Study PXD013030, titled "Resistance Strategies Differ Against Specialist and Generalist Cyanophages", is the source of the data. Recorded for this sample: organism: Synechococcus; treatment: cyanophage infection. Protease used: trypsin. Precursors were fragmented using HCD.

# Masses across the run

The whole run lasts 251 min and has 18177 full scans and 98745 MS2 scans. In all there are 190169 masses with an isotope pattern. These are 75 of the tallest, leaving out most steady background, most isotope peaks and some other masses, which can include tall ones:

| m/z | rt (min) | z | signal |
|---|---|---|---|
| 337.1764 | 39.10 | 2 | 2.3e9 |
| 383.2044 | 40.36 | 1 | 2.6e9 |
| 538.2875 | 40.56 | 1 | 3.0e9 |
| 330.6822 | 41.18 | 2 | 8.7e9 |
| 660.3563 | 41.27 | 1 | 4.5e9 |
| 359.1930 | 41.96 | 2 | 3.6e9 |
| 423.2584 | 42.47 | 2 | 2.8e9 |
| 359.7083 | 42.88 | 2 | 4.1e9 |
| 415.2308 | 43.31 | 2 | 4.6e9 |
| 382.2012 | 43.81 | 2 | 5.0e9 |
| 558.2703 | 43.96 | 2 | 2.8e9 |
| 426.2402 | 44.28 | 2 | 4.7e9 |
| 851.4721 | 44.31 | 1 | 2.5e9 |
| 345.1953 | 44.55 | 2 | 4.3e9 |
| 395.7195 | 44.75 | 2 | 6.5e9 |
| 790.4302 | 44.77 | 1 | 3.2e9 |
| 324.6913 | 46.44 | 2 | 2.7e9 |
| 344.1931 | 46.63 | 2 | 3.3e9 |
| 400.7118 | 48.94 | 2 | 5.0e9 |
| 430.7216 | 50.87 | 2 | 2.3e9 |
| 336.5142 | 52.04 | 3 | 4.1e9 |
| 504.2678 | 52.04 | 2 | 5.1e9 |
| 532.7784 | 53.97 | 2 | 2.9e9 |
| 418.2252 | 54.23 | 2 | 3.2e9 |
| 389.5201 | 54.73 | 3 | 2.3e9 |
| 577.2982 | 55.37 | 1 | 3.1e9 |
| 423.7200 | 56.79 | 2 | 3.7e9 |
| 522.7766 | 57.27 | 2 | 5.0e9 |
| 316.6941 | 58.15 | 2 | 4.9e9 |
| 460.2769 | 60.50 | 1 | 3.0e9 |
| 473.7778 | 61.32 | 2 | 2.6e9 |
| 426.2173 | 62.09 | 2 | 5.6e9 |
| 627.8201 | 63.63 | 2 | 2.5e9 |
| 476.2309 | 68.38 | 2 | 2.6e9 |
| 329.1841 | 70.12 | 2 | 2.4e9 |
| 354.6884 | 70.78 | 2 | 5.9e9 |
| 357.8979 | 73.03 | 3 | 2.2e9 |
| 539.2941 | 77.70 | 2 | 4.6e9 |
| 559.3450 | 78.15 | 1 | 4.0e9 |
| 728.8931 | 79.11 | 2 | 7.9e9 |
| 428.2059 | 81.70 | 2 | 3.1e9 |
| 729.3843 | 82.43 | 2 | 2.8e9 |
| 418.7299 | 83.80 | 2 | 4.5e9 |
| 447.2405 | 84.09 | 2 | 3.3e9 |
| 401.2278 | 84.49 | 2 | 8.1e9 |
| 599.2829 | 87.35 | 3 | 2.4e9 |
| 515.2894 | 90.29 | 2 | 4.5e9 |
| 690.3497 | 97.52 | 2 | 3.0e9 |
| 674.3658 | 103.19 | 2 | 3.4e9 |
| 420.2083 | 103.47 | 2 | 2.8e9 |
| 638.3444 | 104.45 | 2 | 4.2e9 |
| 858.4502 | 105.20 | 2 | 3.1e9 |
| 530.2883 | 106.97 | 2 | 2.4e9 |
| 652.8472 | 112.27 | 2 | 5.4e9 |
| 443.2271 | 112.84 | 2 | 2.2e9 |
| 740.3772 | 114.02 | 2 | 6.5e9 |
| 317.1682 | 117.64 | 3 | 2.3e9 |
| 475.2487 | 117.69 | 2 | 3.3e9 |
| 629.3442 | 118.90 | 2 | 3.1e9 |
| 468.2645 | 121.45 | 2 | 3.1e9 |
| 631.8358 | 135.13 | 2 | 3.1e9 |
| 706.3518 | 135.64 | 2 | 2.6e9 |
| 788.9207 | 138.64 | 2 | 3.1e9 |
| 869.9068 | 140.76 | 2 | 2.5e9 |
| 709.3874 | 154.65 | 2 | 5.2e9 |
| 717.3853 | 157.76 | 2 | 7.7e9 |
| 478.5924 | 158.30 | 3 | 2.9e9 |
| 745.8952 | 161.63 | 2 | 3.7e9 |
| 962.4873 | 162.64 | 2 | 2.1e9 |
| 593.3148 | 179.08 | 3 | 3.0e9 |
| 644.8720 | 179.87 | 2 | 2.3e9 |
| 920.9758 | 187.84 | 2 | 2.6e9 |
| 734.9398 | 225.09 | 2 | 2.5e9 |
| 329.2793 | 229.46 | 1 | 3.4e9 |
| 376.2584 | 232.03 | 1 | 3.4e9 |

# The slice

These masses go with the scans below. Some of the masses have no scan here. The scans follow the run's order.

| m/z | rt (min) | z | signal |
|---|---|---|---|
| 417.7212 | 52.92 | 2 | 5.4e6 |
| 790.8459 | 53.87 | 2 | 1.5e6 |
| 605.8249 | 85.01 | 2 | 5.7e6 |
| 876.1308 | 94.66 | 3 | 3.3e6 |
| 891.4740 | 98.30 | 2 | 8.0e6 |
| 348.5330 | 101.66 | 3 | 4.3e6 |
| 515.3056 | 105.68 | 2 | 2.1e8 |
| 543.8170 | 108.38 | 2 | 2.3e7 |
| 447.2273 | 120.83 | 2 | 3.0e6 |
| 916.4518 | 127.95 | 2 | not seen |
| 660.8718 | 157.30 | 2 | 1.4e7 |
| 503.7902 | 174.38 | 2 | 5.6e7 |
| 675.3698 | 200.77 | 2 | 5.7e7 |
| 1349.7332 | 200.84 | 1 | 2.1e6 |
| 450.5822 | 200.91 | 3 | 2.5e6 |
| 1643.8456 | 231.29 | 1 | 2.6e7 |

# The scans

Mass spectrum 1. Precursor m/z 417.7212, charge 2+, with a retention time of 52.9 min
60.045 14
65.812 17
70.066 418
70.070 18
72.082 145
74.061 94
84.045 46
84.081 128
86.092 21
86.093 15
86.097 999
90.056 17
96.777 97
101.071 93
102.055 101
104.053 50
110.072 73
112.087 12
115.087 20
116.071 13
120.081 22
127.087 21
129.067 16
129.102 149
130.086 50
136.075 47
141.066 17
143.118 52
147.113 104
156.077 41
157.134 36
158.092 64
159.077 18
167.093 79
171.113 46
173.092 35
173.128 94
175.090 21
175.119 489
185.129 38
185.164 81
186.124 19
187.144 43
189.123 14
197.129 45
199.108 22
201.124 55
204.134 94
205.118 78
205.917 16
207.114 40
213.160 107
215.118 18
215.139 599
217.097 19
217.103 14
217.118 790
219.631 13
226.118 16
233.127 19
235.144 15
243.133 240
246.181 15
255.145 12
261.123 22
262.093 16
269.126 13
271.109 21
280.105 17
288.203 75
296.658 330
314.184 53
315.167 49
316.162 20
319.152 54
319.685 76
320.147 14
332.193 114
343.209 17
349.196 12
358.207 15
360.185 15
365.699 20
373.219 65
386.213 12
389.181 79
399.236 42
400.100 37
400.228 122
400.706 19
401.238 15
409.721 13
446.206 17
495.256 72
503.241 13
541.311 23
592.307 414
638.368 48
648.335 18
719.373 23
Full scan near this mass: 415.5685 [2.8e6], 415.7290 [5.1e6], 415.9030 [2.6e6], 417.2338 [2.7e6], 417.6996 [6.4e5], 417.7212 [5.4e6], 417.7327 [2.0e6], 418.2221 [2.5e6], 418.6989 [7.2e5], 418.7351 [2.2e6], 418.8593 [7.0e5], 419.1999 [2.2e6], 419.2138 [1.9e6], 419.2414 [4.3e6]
Sequence: LEPYQGK
Conf.: 99%
Peaks accounted for:
70.066	imm P
84.045	imm E-H2O
84.081	imm K-NH3
86.097	imm L/I
101.071	imm Q
102.055	imm E
129.102	y1-H2O
130.086	y1-NH3
136.075	imm Y
147.113	y1
186.124	y2-H2O
204.134	y2
215.139	a2
233.127	int(PY-CO)
243.133	b2
261.123	int(PY)
296.658	y5++
314.184	y3-H2O
315.167	y3-NH3
332.193	y3
389.181	int(PYQ)
495.256	y4
592.307	y5

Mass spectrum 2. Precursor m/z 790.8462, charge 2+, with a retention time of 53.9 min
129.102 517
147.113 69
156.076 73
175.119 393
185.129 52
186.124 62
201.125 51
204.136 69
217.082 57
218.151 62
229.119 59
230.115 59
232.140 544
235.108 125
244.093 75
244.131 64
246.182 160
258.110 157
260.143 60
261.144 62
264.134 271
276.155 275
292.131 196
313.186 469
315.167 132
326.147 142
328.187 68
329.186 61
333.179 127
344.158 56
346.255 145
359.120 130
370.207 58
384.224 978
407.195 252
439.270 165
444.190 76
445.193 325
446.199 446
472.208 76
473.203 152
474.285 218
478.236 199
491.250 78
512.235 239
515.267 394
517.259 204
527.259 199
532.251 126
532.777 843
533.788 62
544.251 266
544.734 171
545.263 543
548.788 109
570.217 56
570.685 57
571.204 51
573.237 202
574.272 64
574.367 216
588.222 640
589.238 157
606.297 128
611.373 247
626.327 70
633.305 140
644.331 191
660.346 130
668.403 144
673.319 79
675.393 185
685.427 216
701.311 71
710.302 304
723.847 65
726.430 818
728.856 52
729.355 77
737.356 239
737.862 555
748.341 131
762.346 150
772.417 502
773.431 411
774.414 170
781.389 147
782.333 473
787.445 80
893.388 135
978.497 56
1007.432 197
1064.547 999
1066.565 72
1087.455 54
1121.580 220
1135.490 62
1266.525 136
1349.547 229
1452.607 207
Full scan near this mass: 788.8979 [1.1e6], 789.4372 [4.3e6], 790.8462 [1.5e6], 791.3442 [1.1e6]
Sequence: KGEMQNMETGQDGR
Conf.: 99%
Peaks accounted for:
175.119	y1
186.124	b2
232.140	y2
315.167	b3
446.199	b4
532.251	y5
544.734	b10-H2O++
574.272	b5
633.305	y6
762.346	y7
782.333	precursor-NH3++
893.388	y8
1007.432	y9
1135.490	y10
1266.525	y11
1349.547	b12
1452.607	y13

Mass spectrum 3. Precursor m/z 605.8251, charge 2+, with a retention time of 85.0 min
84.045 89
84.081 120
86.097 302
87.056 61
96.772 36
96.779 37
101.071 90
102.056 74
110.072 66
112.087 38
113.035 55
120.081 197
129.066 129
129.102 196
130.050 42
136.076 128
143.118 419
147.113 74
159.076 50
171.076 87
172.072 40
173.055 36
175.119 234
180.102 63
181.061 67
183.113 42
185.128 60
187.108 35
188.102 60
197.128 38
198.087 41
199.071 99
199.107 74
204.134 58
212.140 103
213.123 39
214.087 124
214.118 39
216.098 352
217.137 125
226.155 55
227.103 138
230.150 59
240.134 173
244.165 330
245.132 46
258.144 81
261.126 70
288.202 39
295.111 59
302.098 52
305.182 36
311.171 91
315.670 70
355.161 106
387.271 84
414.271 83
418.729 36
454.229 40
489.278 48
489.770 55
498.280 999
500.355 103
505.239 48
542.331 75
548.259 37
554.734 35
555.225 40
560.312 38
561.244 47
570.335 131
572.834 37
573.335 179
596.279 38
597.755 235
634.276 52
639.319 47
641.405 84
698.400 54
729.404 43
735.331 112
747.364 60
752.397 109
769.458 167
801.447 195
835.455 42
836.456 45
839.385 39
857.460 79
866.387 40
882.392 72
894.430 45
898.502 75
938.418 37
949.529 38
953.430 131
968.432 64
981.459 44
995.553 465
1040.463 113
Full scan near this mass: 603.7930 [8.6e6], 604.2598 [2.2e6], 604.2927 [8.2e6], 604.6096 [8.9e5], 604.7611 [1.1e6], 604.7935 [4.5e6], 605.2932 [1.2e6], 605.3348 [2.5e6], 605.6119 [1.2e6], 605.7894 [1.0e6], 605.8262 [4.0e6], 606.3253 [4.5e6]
Sequence: TNPEQVQGLPK
Conf.: 99%
Peaks accounted for:
84.045	imm E-H2O
84.081	imm K-NH3
86.097	imm L/I
87.056	imm N
101.071	imm Q
102.056	imm E
129.102	y1-H2O
147.113	y1
188.102	a2
198.087	b2-H2O
199.071	b2-NH3
216.098	b2
226.155	y2-H2O
244.165	y2
355.161	int(PEQ)
414.271	y4
454.229	int(PEQV)
489.278	y9-H2O++
489.770	y9-NH3++
498.280	y9++
542.331	y5
641.405	y6
769.458	y7
898.502	y8
995.553	y9

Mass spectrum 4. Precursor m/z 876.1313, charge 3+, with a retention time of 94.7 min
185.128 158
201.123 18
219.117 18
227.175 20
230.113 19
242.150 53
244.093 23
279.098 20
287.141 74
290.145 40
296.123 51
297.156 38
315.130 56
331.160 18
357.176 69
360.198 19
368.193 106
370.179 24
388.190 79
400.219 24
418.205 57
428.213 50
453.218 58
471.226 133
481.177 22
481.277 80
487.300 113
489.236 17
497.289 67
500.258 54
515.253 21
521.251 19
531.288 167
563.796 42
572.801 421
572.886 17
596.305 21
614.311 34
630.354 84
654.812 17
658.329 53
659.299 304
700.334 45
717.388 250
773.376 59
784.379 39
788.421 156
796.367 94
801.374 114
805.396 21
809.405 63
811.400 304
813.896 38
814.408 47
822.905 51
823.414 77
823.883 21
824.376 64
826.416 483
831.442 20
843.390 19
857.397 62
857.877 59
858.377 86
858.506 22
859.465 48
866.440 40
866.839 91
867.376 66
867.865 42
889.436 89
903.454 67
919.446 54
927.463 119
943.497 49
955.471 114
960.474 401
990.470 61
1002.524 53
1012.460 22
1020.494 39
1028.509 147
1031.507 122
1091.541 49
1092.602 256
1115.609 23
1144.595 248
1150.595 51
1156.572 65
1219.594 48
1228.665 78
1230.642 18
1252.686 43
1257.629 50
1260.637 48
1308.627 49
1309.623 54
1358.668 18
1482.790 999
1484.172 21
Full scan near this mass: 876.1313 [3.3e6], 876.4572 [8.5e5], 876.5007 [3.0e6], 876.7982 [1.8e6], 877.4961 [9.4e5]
Sequence: DGEIVLRYVSYALLAGDASVLQDR picked at isotope +3
Conf.: 90%
Peaks accounted for:
242.150	int(LAG)
244.093	int(AGD)
290.145	y2
315.130	int(AGDA)
357.176	int(LQD)
418.205	y3
531.288	y4
563.796	y11-H2O++
572.801	y11++
630.354	y5
717.388	y6
788.421	y7
903.454	y8
960.474	y9
1031.507	y10
1144.595	y11

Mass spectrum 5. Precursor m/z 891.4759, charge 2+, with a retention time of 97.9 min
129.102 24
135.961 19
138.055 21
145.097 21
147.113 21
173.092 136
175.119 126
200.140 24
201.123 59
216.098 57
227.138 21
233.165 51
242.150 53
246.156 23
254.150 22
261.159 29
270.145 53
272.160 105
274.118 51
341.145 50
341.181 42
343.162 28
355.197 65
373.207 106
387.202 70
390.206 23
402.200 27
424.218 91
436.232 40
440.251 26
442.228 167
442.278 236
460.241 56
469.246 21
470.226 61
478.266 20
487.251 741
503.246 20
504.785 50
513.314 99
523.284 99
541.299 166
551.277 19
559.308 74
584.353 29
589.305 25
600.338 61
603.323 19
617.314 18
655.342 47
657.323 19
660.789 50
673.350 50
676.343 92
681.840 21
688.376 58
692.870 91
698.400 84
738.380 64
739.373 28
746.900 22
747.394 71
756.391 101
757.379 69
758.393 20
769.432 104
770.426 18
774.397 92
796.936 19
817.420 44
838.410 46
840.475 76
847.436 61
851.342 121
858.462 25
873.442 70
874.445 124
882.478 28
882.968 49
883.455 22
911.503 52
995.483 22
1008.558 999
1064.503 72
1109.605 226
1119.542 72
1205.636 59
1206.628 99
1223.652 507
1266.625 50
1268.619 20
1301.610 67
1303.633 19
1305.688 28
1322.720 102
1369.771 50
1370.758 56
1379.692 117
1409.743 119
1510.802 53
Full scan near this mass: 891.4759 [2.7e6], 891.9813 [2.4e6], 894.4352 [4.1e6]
Sequence: TAVTSVNTPAAANAAPVAR
Conf.: 99%
Peaks accounted for:
145.097	a2
173.092	b2
175.119	y1
201.123	int(VT)
216.098	int(NT)
246.156	y2
254.150	b3-H2O
270.145	int(TPA)
272.160	b3
341.181	int(TPAA)
355.197	b4-H2O
373.207	b4
402.200	int(TSVN)
442.228	b5-H2O
442.278	y4
460.241	b5
504.785	y11++
513.314	y5
541.299	b6-H2O
559.308	b6
584.353	y6
603.323	y13-H2O++
655.342	b7-H2O
673.350	b7
698.400	y7
746.900	y16-H2O++
747.394	y16-NH3++
756.391	b8-H2O
757.379	b8-NH3
769.432	y8
774.397	b8
796.936	y17-NH3++
840.475	y9
882.478	precursor-H2O++
882.968	precursor-NH3++
911.503	y10
1008.558	y11
1109.605	y12
1205.636	y13-H2O
1206.628	y13-NH3
1223.652	y13
1305.688	y14-NH3
1322.720	y14
1409.743	y15
1510.802	y16

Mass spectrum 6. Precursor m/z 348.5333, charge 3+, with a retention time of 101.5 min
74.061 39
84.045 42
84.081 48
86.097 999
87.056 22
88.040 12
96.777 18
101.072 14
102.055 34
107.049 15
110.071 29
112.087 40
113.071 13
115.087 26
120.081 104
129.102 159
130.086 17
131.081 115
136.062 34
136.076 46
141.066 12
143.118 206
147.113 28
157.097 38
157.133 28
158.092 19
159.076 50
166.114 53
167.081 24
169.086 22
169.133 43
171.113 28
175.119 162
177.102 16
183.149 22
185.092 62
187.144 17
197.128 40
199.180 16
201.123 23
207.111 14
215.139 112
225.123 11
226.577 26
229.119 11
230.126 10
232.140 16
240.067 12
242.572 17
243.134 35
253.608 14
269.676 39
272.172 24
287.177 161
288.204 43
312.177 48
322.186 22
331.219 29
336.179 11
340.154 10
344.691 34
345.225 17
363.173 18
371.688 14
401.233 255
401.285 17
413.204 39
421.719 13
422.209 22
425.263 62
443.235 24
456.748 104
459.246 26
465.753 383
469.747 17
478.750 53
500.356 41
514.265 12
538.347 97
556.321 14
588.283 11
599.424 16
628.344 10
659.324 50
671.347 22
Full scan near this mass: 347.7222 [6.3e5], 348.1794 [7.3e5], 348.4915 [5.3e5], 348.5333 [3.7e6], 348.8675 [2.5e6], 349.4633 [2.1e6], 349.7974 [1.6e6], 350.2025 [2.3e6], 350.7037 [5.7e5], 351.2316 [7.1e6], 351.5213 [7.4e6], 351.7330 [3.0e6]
Sequence: IELDLERR
Conf.: 99%
Peaks accounted for:
84.045	imm E-H2O
86.097	imm L/I
88.040	imm D
102.055	imm E
112.087	imm R-NH3
158.092	y1-NH3
166.114	y2++
175.119	y1
201.123	int(LD-CO)
215.139	a2
225.123	b2-H2O
229.119	int(LD)
243.134	b2
287.177	y4++
331.219	y2
336.179	y5-NH3++
344.691	y5++
401.233	y6++
443.235	y3-NH3
456.748	y7-H2O++
465.753	y7++
514.265	int(DLER)
556.321	y4-NH3
671.347	y5-NH3

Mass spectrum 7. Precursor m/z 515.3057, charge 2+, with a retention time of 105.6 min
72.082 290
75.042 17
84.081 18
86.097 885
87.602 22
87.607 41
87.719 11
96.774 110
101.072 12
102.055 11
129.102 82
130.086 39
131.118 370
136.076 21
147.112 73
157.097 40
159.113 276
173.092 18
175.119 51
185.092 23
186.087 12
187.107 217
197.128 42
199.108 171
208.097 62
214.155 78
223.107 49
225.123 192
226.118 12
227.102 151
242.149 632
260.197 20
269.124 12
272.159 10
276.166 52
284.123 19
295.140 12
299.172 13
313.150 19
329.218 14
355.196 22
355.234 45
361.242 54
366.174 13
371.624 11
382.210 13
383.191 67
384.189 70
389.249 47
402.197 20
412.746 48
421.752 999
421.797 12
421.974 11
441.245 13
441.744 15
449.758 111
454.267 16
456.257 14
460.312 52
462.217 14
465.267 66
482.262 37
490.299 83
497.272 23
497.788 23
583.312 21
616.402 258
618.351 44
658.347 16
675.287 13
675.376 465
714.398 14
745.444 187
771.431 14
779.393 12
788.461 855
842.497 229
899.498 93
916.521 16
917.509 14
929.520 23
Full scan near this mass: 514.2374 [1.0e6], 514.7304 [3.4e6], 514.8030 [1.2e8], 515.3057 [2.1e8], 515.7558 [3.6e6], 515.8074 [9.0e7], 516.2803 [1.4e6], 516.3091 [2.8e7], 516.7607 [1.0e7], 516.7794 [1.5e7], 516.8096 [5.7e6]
Sequence: LQLGQTLTR
Conf.: 99%
Peaks accounted for:
86.097	imm L/I
101.072	imm Q
175.119	y1
186.087	int(GQ)
214.155	a2
225.123	b2-NH3
242.149	b2
276.166	y2
299.172	int(QLG)
355.234	b3
389.249	y3
449.758	y8-H2O++
490.299	y4
618.351	y5
658.347	y6-NH3
675.376	y6
771.431	y7-NH3
788.461	y7
899.498	y8-NH3
916.521	y8

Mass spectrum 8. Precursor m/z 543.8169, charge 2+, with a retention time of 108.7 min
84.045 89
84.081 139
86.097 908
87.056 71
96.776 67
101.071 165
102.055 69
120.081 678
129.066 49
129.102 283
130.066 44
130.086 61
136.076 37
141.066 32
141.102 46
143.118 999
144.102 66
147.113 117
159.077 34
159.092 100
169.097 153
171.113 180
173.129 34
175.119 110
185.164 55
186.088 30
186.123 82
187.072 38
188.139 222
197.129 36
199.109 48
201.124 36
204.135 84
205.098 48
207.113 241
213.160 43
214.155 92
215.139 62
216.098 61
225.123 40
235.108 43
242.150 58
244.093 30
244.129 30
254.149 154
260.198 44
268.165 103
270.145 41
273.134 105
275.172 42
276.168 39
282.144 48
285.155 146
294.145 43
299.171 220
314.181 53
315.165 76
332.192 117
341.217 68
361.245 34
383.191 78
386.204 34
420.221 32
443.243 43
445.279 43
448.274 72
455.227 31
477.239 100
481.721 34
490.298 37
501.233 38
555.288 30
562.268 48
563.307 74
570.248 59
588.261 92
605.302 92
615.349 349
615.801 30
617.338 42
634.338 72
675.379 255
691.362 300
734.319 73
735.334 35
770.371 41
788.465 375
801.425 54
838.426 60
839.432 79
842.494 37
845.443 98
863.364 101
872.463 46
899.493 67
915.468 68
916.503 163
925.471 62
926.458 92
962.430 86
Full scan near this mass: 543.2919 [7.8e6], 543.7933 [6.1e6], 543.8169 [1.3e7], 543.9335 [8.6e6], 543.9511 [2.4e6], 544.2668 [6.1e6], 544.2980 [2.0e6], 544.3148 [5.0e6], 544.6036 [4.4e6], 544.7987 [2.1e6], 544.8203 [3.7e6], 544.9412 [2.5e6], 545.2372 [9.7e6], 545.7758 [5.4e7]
Compared with scan 7, this peptide measures about 57.02 Da heavier. Recurring here: that scan's y1, y2, y4, y6 and y7. Shifted by that mass: scan 7's b2 to 299.171.
Sequence: [Carbamidomethyl]-LQLGQTLTR
Conf.: 85%
Peaks accounted for:
84.045	imm Q-NH3
86.097	imm L/I
101.071	imm Q
143.118	a1
171.113	b1
175.119	y1
276.168	y2
282.144	b2-NH3
299.171	b2
490.298	y4
675.379	y6
788.465	y7
899.493	y8-NH3

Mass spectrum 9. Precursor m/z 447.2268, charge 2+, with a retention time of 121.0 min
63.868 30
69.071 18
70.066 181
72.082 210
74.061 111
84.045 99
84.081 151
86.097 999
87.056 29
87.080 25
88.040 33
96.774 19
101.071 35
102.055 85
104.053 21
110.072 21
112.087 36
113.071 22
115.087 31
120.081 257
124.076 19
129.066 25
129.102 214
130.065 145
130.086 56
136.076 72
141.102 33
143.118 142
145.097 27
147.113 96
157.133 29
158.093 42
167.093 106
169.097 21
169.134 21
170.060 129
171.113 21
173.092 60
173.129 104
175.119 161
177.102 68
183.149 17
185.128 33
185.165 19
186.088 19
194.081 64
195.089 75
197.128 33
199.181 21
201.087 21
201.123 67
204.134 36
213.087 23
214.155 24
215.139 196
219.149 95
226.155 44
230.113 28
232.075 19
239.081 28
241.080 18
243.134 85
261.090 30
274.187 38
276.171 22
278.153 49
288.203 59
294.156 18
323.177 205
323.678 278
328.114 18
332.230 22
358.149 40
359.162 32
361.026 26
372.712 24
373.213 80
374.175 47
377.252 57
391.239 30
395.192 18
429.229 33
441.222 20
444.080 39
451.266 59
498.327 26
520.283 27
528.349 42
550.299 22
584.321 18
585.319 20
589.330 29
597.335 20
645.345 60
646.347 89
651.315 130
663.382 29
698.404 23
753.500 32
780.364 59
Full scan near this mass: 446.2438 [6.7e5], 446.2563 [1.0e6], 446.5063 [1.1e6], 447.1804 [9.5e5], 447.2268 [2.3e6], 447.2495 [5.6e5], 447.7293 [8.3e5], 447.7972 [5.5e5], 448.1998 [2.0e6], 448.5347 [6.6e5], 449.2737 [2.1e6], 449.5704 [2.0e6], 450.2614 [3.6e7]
Sequence: LEMELMK
Conf.: 99%
Peaks accounted for:
84.045	imm E-H2O
84.081	imm K-NH3
86.097	imm L/I
102.055	imm E
104.053	imm M
129.102	y1-H2O
130.086	y1-NH3
147.113	y1
215.139	a2
243.134	b2
278.153	y2
374.175	b3
391.239	y3
520.283	y4
651.315	y5
780.364	y6

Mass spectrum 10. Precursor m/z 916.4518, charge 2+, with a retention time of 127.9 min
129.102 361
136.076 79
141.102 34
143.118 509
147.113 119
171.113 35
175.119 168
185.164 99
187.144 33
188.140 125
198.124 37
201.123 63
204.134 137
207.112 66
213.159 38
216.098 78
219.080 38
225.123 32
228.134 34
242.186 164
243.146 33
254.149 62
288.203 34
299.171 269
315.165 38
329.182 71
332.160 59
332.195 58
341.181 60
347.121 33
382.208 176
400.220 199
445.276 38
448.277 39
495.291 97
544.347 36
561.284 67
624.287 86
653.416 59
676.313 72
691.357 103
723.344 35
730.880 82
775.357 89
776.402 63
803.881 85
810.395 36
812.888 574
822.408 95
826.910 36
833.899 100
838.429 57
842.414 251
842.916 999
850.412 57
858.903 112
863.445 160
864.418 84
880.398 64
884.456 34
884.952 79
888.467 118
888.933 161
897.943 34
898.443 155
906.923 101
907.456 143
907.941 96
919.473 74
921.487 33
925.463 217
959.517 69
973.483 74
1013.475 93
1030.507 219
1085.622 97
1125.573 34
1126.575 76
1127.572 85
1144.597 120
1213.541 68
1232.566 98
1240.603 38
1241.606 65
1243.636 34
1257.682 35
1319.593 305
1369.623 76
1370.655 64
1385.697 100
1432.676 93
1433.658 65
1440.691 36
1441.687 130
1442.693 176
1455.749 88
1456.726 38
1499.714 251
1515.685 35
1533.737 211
Sequence: [Carbamidomethyl]-IQTISSDGPTVDDIEGK
Conf.: 85%
Peaks accounted for:
129.102	y1-H2O
143.118	a1
147.113	y1
171.113	b1
204.134	y2
299.171	b2
315.165	y3-H2O
347.121	int(SSDG)
382.208	b3-H2O
400.220	b3
495.291	b4-H2O
561.284	y5
676.313	y6
907.941	precursor-NH3++
973.483	y9
1013.475	y10-NH3
1030.507	y10
1232.566	y12
1319.593	y13
1369.623	b13-NH3
1432.676	y14
1499.714	b14
1533.737	y15

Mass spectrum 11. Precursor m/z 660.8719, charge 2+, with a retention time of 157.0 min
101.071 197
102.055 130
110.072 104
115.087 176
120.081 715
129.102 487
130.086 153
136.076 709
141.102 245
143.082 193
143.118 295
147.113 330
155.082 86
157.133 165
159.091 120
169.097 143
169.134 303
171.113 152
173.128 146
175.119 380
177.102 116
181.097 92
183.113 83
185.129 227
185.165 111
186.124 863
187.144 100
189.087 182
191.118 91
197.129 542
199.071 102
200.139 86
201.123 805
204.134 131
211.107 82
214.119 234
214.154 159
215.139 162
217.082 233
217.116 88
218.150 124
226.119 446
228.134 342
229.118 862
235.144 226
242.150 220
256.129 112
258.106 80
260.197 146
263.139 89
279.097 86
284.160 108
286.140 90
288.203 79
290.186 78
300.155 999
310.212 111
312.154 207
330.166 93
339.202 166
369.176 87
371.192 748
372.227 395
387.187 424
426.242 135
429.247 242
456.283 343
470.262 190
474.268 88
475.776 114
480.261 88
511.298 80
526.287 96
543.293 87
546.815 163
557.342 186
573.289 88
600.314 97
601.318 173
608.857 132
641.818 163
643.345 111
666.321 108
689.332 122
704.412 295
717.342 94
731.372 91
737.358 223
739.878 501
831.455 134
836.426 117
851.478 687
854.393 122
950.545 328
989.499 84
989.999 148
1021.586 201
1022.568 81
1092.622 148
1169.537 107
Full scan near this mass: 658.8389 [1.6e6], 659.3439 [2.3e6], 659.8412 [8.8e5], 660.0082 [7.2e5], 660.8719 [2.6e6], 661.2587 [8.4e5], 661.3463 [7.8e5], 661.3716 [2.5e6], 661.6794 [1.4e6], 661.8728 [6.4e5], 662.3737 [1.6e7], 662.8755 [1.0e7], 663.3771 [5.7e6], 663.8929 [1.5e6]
Sequence: DLAAVFFK[Carbamidomethyl]PQK
Conf.: 70%
Peaks accounted for:
101.071	imm Q
120.081	imm F
129.102	y1-H2O
130.086	y1-NH3
147.113	y1
201.123	a2
211.107	b2-H2O
229.118	b2
242.150	int(AAV)
300.155	b3
371.192	b4
372.227	y3
426.242	y6++
470.262	b5
475.776	y7++
480.261	int(FFK[Carbamidomethyl])
511.298	y8++
546.815	y9++
557.342	y4
704.412	y5
851.478	y6
950.545	y7
1021.586	y8
1092.622	y9

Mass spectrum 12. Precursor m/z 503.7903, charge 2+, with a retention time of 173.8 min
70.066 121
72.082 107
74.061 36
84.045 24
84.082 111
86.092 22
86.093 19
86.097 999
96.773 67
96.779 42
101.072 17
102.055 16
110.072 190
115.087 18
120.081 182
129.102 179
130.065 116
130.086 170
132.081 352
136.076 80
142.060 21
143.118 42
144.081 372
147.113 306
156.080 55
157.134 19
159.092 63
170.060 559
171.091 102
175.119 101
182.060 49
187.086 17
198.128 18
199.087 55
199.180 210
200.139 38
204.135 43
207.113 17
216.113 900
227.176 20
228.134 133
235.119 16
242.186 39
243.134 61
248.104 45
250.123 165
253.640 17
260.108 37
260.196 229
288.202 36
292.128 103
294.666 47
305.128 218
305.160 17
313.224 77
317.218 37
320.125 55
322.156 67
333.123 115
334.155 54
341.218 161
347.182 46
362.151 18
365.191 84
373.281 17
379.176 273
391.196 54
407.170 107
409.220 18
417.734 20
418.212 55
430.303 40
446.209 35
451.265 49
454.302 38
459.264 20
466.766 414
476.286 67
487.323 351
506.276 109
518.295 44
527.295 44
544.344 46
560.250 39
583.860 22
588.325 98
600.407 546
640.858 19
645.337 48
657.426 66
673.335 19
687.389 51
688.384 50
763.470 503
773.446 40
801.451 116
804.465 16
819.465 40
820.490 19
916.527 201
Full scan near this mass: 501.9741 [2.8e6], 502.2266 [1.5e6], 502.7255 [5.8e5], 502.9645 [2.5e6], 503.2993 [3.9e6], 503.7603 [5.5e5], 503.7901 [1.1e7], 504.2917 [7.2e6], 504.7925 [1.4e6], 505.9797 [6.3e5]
Sequence: [Carbamidomethyl]-WYIGGILK
Conf.: 70%
Peaks accounted for:
84.082	imm K-NH3
86.097	imm L/I
129.102	y1-H2O
130.086	y1-NH3
136.076	imm Y
147.113	y1
159.092	imm W
199.180	int(IL-CO)
216.113	a1
227.176	int(IL)
228.134	int(IGG)
242.186	y2-H2O
260.196	y2
341.218	int(IGGI)
373.281	y3
379.176	a2
391.196	int(YIGG)
407.170	b2
430.303	y4
487.323	y5
600.407	y6
763.470	y7

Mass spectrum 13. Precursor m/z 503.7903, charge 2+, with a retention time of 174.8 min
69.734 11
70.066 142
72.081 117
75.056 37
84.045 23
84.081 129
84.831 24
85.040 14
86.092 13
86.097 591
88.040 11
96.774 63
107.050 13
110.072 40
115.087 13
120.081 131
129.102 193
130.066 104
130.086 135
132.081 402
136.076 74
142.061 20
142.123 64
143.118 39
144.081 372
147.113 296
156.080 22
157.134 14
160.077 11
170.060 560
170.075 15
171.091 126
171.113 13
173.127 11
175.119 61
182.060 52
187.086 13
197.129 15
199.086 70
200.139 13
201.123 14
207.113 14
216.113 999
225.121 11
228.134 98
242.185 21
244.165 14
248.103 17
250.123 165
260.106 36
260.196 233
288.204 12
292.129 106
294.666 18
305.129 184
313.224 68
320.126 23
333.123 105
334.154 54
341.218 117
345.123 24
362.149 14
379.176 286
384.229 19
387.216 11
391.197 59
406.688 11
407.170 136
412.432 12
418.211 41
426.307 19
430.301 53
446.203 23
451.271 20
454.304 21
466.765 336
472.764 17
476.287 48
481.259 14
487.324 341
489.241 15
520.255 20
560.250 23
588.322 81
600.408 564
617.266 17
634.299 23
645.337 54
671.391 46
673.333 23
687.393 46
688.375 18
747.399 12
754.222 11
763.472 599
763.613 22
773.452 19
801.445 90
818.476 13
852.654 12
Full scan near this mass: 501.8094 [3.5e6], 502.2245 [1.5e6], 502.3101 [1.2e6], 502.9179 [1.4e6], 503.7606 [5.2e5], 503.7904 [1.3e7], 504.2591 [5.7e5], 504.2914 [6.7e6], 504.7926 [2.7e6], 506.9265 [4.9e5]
Sequence: [Carbamidomethyl]-WYIGGILK
Conf.: 85%
Peaks accounted for:
84.081	imm K-NH3
86.097	imm L/I
129.102	y1-H2O
130.086	y1-NH3
136.076	imm Y
143.118	int(IG-CO)
147.113	y1
171.113	int(IG)
216.113	a1
228.134	int(IGG)
242.185	y2-H2O
244.165	y5++
260.196	y2
341.218	int(IGGI)
379.176	a2
391.197	int(YIGG)
407.170	b2
430.301	y4
487.324	y5
520.255	b3
600.408	y6
634.299	b5
763.472	y7

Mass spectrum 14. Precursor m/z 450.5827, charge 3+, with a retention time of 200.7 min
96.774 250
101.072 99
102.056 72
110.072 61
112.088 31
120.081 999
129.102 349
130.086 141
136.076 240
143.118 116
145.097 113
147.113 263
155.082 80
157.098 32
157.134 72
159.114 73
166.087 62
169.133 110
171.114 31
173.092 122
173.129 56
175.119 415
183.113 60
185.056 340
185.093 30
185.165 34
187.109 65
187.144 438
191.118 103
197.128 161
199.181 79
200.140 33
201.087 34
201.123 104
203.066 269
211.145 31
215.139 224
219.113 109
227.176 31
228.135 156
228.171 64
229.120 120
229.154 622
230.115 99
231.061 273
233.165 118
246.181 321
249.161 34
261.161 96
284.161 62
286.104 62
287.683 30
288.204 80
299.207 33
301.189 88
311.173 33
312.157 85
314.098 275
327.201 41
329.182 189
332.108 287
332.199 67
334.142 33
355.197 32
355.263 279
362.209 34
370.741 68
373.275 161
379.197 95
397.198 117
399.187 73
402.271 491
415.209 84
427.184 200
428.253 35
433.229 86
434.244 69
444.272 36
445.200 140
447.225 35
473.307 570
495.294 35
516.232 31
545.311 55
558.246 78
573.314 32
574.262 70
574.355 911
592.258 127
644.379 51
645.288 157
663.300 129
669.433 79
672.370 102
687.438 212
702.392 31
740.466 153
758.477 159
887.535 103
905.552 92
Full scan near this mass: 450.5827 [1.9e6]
Sequence: DDTLFALTAGVVK
Conf.: 99%
Peaks accounted for:
120.081	imm F
129.102	y1-H2O
130.086	y1-NH3
145.097	int(TA-CO)
147.113	y1
155.082	int(TA-H2O)
157.098	int(GV)
173.092	int(TA)
173.129	y3++
187.144	int(TL-CO)
191.118	int(FA-CO)
197.128	int(TL-H2O)
203.066	a2
215.139	int(TL)
219.113	int(FA)
228.135	int(AGV)
228.171	y2-H2O
229.154	y2-NH3
230.115	int(TAG)
231.061	b2
233.165	int(LF-CO)
246.181	y2
261.161	int(LF)
287.683	y6++
314.098	b3-H2O
327.201	int(AGVV)
329.182	int(TAGV)
332.108	b3
332.199	int(LFA)
362.209	int(TLF)
370.741	y8-H2O++
402.271	y4
427.184	b4-H2O
444.272	y9-H2O++
473.307	y5
574.355	y6
592.258	b5
645.288	b6-H2O
663.300	b6
669.433	y7-H2O
687.438	y7
740.466	y8-H2O
758.477	y8
887.535	y9-H2O
905.552	y9

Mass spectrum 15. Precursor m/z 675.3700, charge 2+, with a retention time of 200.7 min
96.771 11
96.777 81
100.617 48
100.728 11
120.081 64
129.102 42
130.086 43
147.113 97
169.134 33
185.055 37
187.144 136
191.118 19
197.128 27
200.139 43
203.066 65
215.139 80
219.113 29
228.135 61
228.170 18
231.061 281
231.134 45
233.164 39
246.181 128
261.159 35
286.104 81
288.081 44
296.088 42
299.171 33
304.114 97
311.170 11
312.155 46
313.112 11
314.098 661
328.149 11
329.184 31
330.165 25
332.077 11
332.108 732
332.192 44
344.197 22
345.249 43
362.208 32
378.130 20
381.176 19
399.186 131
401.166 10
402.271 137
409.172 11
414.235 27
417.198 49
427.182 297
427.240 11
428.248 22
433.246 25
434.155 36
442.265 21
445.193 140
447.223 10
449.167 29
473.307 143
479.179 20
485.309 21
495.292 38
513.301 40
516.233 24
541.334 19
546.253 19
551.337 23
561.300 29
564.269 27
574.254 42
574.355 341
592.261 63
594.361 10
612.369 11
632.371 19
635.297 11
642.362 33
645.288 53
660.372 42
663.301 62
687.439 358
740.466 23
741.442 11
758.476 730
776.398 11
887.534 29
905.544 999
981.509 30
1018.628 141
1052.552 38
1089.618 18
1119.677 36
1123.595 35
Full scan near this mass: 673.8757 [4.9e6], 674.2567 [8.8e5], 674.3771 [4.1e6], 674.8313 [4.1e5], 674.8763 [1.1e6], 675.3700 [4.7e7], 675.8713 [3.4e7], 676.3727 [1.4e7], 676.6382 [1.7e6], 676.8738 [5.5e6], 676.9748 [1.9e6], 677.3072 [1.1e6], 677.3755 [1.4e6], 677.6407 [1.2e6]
Same neutral mass as scan 14, at another charge and at about the same time. Recurring here: that scan's y1, y2, y4, y5, y6, y7, y8 and y9.
Sequence: DDTLFALTAGVVK
Conf.: 99%
Peaks accounted for:
120.081	imm F
129.102	y1-H2O
130.086	y1-NH3
147.113	y1
187.144	int(TL-CO)
191.118	int(FA-CO)
197.128	int(TL-H2O)
203.066	a2
215.139	int(TL)
219.113	int(FA)
228.135	int(AGV)
228.170	y2-H2O
231.061	b2
233.164	int(LF-CO)
246.181	y2
261.159	int(LF)
304.114	a3
312.155	int(DTL-H2O)
314.098	b3-H2O
329.184	int(TAGV)
330.165	int(DTL)
332.108	b3
344.197	int(TLF-H2O)
345.249	y3
362.208	int(TLF)
402.271	y4
417.198	a4
427.182	b4-H2O
433.246	int(TLFA)
445.193	b4
473.307	y5
551.337	y11-H2O++
564.269	a5
574.254	b5-H2O
574.355	y6
592.261	b5
645.288	b6-H2O
663.301	b6
687.439	y7
740.466	y8-H2O
758.476	y8
887.534	y9-H2O
905.544	y9
1018.628	y10
1119.677	y11

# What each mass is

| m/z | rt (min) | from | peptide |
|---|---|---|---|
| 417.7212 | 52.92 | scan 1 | LEPYQGK |
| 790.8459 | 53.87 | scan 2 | KGEMQNMETGQDGR |
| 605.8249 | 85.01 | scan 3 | TNPEQVQGLPK |
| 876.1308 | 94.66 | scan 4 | DGEIVLRYVSYALLAGDASVLQDR picked at isotope +3 |
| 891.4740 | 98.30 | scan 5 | TAVTSVNTPAAANAAPVAR |
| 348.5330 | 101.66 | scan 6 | IELDLERR |
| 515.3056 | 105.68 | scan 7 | LQLGQTLTR |
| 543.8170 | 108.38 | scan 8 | [Carbamidomethyl]-LQLGQTLTR |
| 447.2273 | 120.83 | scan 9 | LEMELMK |
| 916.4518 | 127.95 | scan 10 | [Carbamidomethyl]-IQTISSDGPTVDDIEGK |
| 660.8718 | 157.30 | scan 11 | DLAAVFFK[Carbamidomethyl]PQK (uncertain) |
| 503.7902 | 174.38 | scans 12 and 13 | [Carbamidomethyl]-WYIGGILK |
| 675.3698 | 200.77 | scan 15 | DDTLFALTAGVVK |
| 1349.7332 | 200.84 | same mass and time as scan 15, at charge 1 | DDTLFALTAGVVK |
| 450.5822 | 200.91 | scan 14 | DDTLFALTAGVVK |
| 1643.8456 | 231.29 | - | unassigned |